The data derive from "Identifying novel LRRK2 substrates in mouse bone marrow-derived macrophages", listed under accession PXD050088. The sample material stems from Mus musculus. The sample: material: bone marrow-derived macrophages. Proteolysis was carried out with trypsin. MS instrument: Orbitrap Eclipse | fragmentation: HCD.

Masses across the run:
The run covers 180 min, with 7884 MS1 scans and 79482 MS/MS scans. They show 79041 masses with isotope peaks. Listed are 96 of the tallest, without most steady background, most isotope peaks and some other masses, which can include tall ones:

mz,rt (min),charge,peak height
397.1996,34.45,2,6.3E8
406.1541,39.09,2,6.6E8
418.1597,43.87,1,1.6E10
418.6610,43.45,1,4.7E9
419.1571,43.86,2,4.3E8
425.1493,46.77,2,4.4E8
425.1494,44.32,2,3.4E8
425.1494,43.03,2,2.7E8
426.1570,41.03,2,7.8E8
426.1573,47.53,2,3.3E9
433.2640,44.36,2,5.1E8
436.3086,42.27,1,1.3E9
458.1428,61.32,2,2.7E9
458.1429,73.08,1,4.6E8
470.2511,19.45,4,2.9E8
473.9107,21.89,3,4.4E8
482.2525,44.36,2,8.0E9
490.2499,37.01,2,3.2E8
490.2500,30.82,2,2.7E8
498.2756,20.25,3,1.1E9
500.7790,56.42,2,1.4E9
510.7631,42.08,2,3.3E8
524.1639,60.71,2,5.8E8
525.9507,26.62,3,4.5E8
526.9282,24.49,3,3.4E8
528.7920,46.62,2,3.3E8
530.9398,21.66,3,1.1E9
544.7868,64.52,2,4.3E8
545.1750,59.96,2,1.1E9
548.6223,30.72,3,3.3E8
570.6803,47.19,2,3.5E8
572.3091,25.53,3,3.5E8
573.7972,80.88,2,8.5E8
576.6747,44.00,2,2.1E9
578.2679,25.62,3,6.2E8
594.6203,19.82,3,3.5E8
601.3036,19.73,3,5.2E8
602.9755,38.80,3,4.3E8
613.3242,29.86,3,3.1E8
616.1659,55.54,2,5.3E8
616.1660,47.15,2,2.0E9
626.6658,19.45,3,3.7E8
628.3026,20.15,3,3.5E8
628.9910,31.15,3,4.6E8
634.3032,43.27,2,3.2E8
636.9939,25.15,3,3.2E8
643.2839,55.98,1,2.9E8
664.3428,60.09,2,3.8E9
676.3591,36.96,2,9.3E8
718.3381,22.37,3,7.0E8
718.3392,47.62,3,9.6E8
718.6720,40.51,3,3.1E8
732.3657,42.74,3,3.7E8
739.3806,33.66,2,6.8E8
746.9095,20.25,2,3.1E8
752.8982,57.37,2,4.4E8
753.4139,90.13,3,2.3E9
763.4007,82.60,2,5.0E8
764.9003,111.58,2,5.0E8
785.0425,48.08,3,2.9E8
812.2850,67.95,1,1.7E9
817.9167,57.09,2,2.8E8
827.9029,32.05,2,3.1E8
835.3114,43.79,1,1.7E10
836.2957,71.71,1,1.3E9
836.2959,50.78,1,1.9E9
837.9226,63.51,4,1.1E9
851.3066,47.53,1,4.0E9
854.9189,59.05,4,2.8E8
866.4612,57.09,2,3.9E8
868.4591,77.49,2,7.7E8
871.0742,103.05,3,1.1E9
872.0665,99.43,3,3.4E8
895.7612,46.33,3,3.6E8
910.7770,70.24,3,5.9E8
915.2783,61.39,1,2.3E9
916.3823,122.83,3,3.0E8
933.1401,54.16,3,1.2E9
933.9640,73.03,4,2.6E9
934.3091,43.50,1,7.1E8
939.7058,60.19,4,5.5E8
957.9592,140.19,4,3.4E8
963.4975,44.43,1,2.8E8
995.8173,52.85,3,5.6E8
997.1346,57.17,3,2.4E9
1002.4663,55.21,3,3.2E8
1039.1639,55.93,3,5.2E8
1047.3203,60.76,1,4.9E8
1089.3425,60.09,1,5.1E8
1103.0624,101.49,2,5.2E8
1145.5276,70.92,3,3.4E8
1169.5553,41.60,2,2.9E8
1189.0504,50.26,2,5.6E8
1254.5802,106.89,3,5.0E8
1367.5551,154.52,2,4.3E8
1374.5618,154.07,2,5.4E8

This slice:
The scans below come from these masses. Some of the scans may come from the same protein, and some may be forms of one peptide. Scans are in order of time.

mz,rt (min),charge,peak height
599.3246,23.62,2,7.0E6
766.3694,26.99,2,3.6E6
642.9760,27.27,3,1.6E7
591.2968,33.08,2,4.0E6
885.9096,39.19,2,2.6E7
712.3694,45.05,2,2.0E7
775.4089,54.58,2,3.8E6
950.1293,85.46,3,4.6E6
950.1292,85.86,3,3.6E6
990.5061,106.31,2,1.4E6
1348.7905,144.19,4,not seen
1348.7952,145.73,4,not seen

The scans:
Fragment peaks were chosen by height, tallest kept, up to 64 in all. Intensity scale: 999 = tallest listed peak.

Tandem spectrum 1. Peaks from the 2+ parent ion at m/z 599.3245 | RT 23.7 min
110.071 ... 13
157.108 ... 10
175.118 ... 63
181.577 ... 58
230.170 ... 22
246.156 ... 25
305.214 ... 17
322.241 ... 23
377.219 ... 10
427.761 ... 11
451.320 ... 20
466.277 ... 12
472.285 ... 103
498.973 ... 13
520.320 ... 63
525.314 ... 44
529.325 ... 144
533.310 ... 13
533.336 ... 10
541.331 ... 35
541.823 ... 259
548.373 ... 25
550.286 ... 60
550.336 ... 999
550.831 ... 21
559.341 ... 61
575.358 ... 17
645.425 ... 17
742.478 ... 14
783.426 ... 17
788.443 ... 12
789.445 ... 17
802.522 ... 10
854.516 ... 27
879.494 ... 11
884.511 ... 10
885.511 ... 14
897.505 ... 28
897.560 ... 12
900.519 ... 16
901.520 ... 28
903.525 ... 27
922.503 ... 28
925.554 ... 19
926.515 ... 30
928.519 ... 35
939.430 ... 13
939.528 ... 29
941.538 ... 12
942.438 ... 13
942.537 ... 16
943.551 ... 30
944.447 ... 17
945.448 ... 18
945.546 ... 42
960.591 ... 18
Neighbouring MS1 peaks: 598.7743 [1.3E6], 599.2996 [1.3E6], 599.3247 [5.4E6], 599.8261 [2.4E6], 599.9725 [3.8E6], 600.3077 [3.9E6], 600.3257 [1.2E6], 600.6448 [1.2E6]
Suggested sequence: [+304.2071]-NRPLS[+79.9663]AR (prob. 0.25)
From: Microtubule-associated protein 1S (Map1s, Q8C052), if the peptide is right
Annotated peaks: y1-H2O at 157.108 | y1 at 175.118 | y2 at 246.156 | cleaved tag at 305.214 | b5-H3PO4++ at 427.761 | y5-H3PO4 at 525.314 | parent-H3PO4++ at 550.336 | b2 at 575.358 | b5-H3PO4 at 854.516 | b6-H3PO4 at 925.554

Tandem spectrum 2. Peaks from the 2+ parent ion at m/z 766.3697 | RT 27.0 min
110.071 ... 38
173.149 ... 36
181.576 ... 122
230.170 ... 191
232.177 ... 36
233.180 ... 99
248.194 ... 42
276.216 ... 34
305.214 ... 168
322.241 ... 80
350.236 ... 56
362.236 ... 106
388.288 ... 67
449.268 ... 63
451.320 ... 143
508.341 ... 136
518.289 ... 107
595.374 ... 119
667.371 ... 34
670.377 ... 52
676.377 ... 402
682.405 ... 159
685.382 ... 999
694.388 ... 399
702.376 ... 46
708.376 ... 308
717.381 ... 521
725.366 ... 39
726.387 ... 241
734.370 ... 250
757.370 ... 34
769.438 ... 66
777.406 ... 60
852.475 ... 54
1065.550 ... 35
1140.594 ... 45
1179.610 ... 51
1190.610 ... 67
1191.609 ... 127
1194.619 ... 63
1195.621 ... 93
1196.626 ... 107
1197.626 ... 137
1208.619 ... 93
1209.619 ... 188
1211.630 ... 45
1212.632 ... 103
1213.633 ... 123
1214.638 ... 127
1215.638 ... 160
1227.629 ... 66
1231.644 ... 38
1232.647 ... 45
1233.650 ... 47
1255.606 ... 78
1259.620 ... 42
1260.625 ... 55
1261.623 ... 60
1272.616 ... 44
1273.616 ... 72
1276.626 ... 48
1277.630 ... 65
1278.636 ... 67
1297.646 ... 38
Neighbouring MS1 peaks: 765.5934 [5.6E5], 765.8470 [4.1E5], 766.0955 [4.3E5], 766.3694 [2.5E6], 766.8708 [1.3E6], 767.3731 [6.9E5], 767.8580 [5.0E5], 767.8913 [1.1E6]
Suggested sequence: [+304.2071]-GSS[+79.9663]M[+15.9949]SSSGK[+304.2071] (prob. 0.98)
From: CMRF35-like molecule 1 (Cd300lf, Q6SJQ7)
Annotated peaks: cleaved tag at 305.214 | b1 at 362.236 | b2 at 449.268 | y1 at 451.320 | y2 at 508.341 | b3-H3PO4 at 518.289 | y3 at 595.374 | y4 at 682.405 | parent-H3PO4++ at 717.381 | parent-CH4SO++ at 734.370 | parent-H2O++ at 757.370 | y5 at 769.438 | y6-CH4SO at 852.475

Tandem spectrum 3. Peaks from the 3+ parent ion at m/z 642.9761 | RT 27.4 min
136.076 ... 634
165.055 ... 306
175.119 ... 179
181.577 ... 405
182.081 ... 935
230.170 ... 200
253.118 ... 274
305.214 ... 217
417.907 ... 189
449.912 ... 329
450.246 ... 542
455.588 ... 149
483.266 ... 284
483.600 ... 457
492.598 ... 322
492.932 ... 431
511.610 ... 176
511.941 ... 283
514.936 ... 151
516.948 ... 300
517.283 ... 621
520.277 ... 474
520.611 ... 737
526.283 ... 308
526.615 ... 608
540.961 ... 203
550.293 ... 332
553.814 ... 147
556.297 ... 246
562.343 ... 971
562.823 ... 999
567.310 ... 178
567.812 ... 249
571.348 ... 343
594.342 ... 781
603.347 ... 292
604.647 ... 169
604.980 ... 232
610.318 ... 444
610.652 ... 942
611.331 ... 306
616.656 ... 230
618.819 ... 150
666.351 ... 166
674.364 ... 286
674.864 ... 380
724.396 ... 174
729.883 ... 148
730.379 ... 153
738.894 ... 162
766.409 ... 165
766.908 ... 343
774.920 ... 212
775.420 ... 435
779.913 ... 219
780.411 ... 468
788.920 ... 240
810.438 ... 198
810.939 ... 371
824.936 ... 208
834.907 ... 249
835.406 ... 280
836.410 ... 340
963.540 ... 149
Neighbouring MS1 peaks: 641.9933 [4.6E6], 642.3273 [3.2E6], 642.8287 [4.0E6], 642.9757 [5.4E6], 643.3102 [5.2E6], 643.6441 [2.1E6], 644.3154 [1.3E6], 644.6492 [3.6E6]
Suggested sequence: [+304.2071]-RGGYRQQQS[+79.9663]QTAY (prob. 0.80); else [+304.2071]-RGGYRQQQSQT[+79.9663]AY (prob. 0.05)
From: Eukaryotic translation initiation factor 3 subunit C (Eif3c, Q8R1B4)
Annotated peaks, assuming the first: immonium Y at 136.076 | y1 at 182.081 | y2 at 253.118 | cleaved tag at 305.214 | b7-NH3++ at 567.310 | b7-NH3++ iso1 at 567.812 | parent-H3PO4+++ at 610.318 | parent-H3PO4+++ iso1 at 610.652 | b9-H3PO4++ at 674.364 | b9-H3PO4++ iso1 at 674.864 | b11-H3PO4++ at 788.920

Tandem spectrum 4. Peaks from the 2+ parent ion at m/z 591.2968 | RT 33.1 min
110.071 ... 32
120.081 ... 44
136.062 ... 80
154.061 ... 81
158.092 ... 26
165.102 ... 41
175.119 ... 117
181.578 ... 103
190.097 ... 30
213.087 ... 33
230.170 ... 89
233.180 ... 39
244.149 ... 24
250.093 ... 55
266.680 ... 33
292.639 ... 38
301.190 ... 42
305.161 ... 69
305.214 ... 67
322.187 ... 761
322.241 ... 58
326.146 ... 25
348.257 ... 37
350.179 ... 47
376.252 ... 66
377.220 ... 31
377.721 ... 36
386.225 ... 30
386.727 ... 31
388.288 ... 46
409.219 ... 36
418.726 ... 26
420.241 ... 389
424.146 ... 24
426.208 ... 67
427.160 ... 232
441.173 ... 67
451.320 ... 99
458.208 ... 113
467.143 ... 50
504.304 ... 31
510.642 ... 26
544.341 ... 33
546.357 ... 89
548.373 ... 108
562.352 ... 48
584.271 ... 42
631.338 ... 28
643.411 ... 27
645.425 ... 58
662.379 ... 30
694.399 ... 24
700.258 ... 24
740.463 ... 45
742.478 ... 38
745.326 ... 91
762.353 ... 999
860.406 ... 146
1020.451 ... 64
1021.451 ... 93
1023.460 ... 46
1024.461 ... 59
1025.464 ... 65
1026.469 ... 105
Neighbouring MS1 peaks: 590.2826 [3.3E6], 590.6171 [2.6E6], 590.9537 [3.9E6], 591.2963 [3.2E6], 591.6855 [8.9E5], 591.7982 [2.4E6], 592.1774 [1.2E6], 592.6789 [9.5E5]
Suggested sequence: [+304.2071]-DPNNDFR (prob. 0.95)
From: Thioredoxin domain-containing protein 17 (Txndc17, Q9CQM5)
Annotated peaks: immonium F at 120.081 | y1-NH3 at 158.092 | y1 at 175.119 | y2-NH3 at 305.161 | cleaved tag at 305.214 | y2 at 322.187 | int(PNN) at 326.146 | b1 at 420.241 | int(PNND) at 441.173 | b3 at 631.338 | y6-NH3 at 745.326 | y6 at 762.353 | b5 at 860.406

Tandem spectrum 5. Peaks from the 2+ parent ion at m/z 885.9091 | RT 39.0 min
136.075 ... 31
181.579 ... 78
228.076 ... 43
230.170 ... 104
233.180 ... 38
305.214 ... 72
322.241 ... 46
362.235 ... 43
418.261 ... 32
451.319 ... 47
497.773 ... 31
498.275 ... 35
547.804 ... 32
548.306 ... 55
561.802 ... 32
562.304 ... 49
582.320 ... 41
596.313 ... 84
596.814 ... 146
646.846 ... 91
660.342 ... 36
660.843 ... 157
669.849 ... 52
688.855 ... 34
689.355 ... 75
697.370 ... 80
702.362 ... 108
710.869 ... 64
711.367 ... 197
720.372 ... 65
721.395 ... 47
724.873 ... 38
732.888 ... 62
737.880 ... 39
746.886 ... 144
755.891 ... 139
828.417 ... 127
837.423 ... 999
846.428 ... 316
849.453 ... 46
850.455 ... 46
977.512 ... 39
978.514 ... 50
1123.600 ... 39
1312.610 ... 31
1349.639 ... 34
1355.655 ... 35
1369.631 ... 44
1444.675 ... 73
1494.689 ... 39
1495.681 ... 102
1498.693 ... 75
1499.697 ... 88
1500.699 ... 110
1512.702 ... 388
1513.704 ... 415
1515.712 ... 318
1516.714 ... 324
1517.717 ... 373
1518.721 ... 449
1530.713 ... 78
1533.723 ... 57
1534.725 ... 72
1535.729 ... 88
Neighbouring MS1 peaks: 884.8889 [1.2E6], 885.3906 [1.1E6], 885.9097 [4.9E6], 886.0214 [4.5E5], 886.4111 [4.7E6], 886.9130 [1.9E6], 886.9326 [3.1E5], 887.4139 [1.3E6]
Suggested sequence: [+304.2071]-GGYRQQQS[+79.9663]QTAY (prob. 0.90)
From: Eukaryotic translation initiation factor 3 subunit C (Eif3c, Q8R1B4)
Annotated peaks: immonium Y at 136.075 | cleaved tag at 305.214 | b1 at 362.235 | b6++ at 497.773 | b6++ iso1 at 498.275 | b7++ at 561.802 | b3 at 582.320 | b8-H3PO4++ at 596.313 | b9-H3PO4++ at 660.342 | b10-H3PO4++ at 710.869 | b4-NH3 at 721.395 | b5-NH3 at 849.453 | b5-NH3 iso1 at 850.455 | b6-NH3 at 977.512 | b10-H2O at 1500.699

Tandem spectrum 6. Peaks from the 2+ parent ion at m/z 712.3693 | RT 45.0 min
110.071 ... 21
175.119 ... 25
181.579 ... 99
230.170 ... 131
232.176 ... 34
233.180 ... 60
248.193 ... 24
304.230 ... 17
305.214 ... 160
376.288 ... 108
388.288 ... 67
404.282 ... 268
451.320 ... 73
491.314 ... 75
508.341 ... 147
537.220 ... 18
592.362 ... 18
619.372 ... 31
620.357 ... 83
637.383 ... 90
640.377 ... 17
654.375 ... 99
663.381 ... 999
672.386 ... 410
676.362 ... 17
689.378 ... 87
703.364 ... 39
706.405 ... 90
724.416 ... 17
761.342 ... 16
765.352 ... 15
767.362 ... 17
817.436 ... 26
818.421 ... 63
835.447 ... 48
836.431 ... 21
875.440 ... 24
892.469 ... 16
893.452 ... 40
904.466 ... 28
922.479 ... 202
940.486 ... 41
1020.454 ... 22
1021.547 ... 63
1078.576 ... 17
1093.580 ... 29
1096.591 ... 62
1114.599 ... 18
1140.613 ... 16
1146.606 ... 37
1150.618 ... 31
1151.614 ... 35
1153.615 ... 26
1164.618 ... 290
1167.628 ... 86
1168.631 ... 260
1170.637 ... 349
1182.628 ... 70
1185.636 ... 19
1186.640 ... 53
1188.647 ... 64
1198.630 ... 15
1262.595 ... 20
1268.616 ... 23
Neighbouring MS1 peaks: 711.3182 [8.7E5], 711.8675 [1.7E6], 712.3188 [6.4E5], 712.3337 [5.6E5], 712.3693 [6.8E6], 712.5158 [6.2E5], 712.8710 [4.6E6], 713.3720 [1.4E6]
Suggested sequence: [+304.2071]-VSES[+79.9663]EGK[+304.2071] (prob. 0.99)
From: Oxysterol-binding protein-related protein 11 (Osbpl11, Q8CI95)
Annotated peaks: cleaved tag at 305.214 | a1 at 376.288 | b1 at 404.282 | y1 at 451.320 | b2 at 491.314 | y2 at 508.341 | a3 at 592.362 | y3-H2O at 619.372 | b3 at 620.357 | y3 at 637.383 | parent-H3PO4++ at 663.381 | b4-H3PO4 at 689.378 | parent-H2O++ at 703.364 | y4-H3PO4 at 706.405 | b5-H3PO4 at 818.421 | y5-H3PO4 at 835.447 | b6-H3PO4 at 875.440 | y6-H3PO4 at 922.479 | y6 at 1020.454

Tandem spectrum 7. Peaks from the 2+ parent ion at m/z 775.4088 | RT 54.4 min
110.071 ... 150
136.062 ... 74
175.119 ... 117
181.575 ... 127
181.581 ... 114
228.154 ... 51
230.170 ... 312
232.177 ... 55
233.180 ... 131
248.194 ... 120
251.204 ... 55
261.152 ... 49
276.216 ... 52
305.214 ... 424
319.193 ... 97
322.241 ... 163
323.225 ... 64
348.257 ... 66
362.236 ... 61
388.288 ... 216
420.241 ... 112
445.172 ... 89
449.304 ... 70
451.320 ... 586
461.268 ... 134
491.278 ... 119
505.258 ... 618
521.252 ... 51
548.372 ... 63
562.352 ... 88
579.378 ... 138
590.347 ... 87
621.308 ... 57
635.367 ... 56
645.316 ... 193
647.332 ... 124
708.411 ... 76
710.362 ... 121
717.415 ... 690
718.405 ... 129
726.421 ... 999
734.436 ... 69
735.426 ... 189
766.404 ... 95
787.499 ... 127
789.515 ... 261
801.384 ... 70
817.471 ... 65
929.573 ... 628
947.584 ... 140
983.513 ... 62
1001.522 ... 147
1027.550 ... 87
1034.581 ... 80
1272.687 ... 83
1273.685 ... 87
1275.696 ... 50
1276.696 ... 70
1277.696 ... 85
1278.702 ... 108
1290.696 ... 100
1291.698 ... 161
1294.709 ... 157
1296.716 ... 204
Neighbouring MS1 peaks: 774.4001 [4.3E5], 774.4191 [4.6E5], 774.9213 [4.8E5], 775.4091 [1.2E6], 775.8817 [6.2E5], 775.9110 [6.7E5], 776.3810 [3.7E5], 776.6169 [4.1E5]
Suggested sequence: [+304.2071]-GEVQVS[+79.9663]DK[+304.2071] (prob. 0.99)
From: Ribosome maturation protein SBDS (Sbds, P70122)
Annotated peaks: cleaved tag at 305.214 | b1 at 362.236 | y1 at 451.320 | b2 at 491.278 | a3 at 562.352 | b3 at 590.347 | y3-H3PO4 at 635.367 | b4 at 718.405 | parent-H3PO4++ at 726.421 | y4-H3PO4 at 734.436 | parent-H2O++ at 766.404 | b5 at 817.471 | b7-H3PO4 at 1001.522

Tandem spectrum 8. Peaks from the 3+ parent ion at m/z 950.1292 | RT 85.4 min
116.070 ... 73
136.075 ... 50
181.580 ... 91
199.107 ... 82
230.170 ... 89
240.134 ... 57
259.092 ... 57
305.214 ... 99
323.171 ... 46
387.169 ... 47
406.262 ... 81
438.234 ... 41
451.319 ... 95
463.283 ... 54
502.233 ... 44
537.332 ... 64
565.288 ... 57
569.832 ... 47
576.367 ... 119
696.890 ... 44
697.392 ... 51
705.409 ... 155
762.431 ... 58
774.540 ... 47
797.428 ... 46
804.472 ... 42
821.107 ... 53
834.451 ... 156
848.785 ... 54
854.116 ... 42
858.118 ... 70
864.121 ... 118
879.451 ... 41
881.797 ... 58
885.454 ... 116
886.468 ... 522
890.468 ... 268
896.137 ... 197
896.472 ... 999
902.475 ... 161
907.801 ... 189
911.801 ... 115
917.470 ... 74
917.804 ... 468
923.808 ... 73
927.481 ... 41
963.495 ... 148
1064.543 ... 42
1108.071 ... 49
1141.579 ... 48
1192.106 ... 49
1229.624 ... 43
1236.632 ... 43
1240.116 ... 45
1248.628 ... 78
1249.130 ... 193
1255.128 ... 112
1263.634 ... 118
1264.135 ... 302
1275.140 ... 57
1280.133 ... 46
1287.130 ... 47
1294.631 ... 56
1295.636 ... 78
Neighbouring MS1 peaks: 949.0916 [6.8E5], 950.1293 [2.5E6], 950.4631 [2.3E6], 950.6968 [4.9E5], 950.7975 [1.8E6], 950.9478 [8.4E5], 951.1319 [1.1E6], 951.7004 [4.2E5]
Suggested sequence: [+304.2071]-TGLEEETTEYSS[+79.9663]IRRPLPAAM[+15.9949]P (prob. 0.35); else [+304.2071]-TGLEEETTEYS[+79.9663]SIRRPLPAAM[+15.9949]P (prob. 0.30); else [+304.2071]-TGLEEETTEY[+79.9663]SSIRRPLPAAM[+15.9949]P (prob. 0.20)
From: CMRF35-like molecule 1 (Cd300lf, Q6SJQ7)
Annotated peaks, assuming the first: y1 at 116.070 | immonium Y at 136.075 | y2-CH4SO at 199.107 | cleaved tag at 305.214 | y4-H2O at 387.169 | b1 at 406.262 | y5-CH4SO at 438.234 | b2 at 463.283 | y5 at 502.233 | b3 at 576.367 | b4 at 705.409 | y8-CH4SO at 804.472 | b5 at 834.451 | parent-H3PO4+++ at 917.470 | b6 at 963.495 | b7 at 1064.543 | b9 at 1294.631 | b9 iso1 at 1295.636

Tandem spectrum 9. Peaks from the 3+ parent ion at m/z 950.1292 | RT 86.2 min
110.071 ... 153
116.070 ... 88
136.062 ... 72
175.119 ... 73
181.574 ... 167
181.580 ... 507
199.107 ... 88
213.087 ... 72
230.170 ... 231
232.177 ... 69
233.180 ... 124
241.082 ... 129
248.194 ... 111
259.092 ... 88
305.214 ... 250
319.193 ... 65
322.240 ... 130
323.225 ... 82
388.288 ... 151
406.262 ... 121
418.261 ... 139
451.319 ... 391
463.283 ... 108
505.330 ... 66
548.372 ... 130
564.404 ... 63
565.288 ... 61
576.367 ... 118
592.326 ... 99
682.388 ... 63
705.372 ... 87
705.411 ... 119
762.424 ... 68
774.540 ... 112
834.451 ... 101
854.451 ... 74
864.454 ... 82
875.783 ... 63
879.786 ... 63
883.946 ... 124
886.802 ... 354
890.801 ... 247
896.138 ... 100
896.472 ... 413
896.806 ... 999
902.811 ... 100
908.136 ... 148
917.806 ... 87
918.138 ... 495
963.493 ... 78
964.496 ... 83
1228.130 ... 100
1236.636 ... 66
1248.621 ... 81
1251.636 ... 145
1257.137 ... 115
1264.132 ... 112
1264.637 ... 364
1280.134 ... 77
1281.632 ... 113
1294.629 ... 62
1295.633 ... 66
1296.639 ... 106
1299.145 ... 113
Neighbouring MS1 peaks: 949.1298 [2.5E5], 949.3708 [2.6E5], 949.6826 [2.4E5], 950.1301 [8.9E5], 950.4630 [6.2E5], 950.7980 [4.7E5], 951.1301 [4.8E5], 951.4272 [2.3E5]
Suggested sequence: [+304.2071]-TGLEEETTEYSS[+79.9663]IRRPLPAAM[+15.9949]P (prob. 0.35); else [+304.2071]-TGLEEETTEYS[+79.9663]SIRRPLPAAM[+15.9949]P (prob. 0.30); else [+304.2071]-TGLEEETTEY[+79.9663]SSIRRPLPAAM[+15.9949]P (prob. 0.15); else [+304.2071]-TGLEEET[+79.9663]TEYSSIRRPLPAAM[+15.9949]P (prob. 0.05)
From: CMRF35-like molecule 1 (Cd300lf, Q6SJQ7)
Annotated peaks, assuming the first: y1 at 116.070 | y2-CH4SO at 199.107 | cleaved tag at 305.214 | b1 at 406.262 | b2 at 463.283 | a3 at 548.372 | b3 at 576.367 | b4 at 705.411 | b5 at 834.451 | b6 at 963.493 | b6 iso1 at 964.496 | b9 at 1294.629 | b9 iso1 at 1295.633

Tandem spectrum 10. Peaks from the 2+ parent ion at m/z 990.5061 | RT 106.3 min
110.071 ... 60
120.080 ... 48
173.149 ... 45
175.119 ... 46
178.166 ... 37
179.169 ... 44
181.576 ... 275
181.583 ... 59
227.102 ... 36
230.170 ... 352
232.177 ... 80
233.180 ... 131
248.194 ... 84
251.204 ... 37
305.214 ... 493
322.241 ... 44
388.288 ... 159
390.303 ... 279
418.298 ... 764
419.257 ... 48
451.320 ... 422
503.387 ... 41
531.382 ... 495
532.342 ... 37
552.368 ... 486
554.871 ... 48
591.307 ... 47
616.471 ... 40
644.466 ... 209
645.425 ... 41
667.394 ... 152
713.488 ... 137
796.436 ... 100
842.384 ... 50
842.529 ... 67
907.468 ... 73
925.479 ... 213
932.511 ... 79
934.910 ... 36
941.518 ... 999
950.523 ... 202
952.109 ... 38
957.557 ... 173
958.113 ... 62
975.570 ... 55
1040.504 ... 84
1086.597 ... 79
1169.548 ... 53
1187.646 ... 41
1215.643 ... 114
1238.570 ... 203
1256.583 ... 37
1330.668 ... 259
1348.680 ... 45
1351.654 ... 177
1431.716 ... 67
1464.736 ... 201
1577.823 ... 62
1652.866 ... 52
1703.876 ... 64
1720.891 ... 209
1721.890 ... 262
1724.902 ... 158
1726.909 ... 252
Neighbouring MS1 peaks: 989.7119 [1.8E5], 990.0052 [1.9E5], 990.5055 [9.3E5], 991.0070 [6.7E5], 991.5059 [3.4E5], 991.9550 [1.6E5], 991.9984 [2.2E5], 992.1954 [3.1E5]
Suggested sequence: [+304.2071]-LLLS[+79.9663]EDEEDTK[+304.2071] (prob. 0.99)
From: Eukaryotic translation initiation factor 3 subunit C (Eif3c, Q8R1B4)
Annotated peaks: cleaved tag at 305.214 | a1 at 390.303 | b1 at 418.298 | y1 at 451.320 | a2 at 503.387 | b2 at 531.382 | y2 at 552.368 | a3 at 616.471 | b3 at 644.466 | y3 at 667.394 | b4-H3PO4 at 713.488 | y4 at 796.436 | b5-H3PO4 at 842.529 | y5-H2O at 907.468 | y5 at 925.479 | parent-H3PO4++ at 941.518 | b6-H3PO4 at 957.557 | y6 at 1040.504 | b7-H3PO4 at 1086.597 | y7 at 1169.548 | b8-H3PO4 at 1215.643 | y8-H3PO4 at 1238.570 | b9-H3PO4 at 1330.668 | y9-H3PO4 at 1351.654 | b10-H3PO4 at 1431.716 | y10-H3PO4 at 1464.736

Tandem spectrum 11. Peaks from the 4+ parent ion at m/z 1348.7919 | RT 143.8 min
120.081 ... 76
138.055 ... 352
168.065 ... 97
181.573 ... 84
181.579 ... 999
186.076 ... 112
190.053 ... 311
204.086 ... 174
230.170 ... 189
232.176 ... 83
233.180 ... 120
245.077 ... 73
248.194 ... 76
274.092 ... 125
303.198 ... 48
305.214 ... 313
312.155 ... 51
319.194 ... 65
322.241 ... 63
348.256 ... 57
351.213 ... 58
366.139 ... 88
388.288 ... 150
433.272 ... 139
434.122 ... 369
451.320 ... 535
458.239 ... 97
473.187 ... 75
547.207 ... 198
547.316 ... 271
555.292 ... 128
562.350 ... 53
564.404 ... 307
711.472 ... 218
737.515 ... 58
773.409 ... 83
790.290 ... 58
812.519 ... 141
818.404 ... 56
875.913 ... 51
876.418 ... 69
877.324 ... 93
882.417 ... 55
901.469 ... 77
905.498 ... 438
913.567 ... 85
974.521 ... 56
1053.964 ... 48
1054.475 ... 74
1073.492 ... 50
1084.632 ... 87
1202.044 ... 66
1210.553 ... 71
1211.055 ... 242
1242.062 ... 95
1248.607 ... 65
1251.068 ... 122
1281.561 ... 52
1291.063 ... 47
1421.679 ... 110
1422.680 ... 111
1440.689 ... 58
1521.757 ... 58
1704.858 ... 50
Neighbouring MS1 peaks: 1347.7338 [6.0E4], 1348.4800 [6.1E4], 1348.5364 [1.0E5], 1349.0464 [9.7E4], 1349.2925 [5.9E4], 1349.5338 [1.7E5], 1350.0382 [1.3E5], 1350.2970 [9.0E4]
Suggested sequence: [+304.2071]-QNPEQS[+79.9663]ADEDAEK[+304.2071]NEEDS[+79.9663]EGS[+79.9663]S[+79.9663]DEDEDEDGVGNTTFLK[+304.2071] (prob. 0.80)
From: Eukaryotic translation initiation factor 3 subunit C (Eif3c, Q8R1B4), if the peptide is right
Annotated peaks: immonium F at 120.081 | cleaved tag at 305.214 | b1 at 433.272 | y1 at 451.320 | b2 at 547.316 | y2 at 564.404 | y3 at 711.472 | b4 at 773.409 | y4 at 812.519 | b5 at 901.469 | y5 at 913.567 | y7 at 1084.632

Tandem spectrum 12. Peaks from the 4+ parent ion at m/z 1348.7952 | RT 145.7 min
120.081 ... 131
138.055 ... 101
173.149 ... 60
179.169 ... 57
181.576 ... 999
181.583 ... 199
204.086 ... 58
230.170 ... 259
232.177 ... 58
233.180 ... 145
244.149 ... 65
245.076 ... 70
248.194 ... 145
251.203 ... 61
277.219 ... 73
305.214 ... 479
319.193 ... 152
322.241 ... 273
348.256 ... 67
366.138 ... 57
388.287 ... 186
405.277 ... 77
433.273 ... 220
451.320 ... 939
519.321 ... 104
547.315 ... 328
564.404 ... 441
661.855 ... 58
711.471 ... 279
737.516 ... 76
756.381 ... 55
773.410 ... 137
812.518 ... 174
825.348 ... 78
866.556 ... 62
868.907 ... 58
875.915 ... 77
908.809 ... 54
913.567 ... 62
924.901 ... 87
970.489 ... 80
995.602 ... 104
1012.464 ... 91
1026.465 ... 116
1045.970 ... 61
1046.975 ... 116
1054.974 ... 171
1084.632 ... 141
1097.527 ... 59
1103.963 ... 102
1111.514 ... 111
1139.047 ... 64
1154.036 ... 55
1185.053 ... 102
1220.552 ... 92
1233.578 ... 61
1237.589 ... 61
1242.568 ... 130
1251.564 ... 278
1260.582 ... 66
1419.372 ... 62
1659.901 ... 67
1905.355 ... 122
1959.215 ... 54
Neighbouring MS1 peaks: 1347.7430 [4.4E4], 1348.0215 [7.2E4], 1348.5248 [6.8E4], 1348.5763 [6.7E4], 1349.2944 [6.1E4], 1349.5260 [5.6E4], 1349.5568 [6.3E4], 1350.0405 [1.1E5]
Suggested sequence: [+304.2071]-QNPEQS[+79.9663]ADEDAEK[+304.2071]NEEDS[+79.9663]EGS[+79.9663]S[+79.9663]DEDEDEDGVGNTTFLK[+304.2071] (prob. 0.80)
From: Eukaryotic translation initiation factor 3 subunit C (Eif3c, Q8R1B4), if the peptide is right
Annotated peaks: immonium F at 120.081 | cleaved tag at 305.214 | a1 at 405.277 | b1 at 433.273 | y1 at 451.320 | a2 at 519.321 | b2 at 547.315 | y2 at 564.404 | y3 at 711.471 | b4-NH3 at 756.381 | b4 at 773.410 | y4 at 812.518 | y5 at 913.567 | b6-H3PO4 at 970.489 | y7 at 1084.632 | b17-H3PO4++ at 1260.582

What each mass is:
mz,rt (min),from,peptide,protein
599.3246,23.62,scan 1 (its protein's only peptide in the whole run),[+304.2071]-NRPLS[+79.9663]AR (only a guess),"Map1s, if the peptide is right (rests on one peptide)"
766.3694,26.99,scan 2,[+304.2071]-GSS[+79.9663]M[+15.9949]SSSGK[+304.2071],Cd300lf
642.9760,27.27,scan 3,[+304.2071]-RGGYRQQQS[+79.9663]QTAY (site uncertain),Eif3c
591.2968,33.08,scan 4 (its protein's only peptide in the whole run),[+304.2071]-DPNNDFR,Txndc17 (rests on one peptide)
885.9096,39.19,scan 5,[+304.2071]-GGYRQQQS[+79.9663]QTAY,Eif3c
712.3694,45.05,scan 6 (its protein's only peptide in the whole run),[+304.2071]-VSES[+79.9663]EGK[+304.2071],Osbpl11 (rests on one peptide)
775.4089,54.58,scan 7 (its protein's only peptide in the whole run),[+304.2071]-GEVQVS[+79.9663]DK[+304.2071],Sbds (rests on one peptide)
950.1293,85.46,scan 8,[+304.2071]-TGLEEETTEYSS[+79.9663]IRRPLPAAM[+15.9949]P (site uncertain),Cd300lf
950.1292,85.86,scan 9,[+304.2071]-TGLEEETTEYSS[+79.9663]IRRPLPAAM[+15.9949]P (site uncertain),Cd300lf
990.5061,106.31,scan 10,[+304.2071]-LLLS[+79.9663]EDEEDTK[+304.2071],Eif3c
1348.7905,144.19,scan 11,[+304.2071]-QNPEQS[+79.9663]ADEDAEK[+304.2071]NEEDS[+79.9663]EGS[+79.9663]S[+79.9663]DEDEDEDGVGNTTFLK[+304.2071] (uncertain),"Eif3c, if the peptide is right"
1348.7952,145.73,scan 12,[+304.2071]-QNPEQS[+79.9663]ADEDAEK[+304.2071]NEEDS[+79.9663]EGS[+79.9663]S[+79.9663]DEDEDEDGVGNTTFLK[+304.2071] (uncertain),"Eif3c, if the peptide is right"

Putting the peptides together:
- Scans 2, 8 and 9: 2 peptides of CMRF35-like molecule 1 (Cd300lf, Q6SJQ7). These scans cover residues 260-268 and 316-337 of its 337 residues.
- Scans 3, 5 and 10: 3 peptides of Eukaryotic translation initiation factor 3 subunit C (Eif3c, Q8R1B4). These scans cover residues 36-46 and 899-911 of its 911 residues. Scans 11 and 12 may belong here too.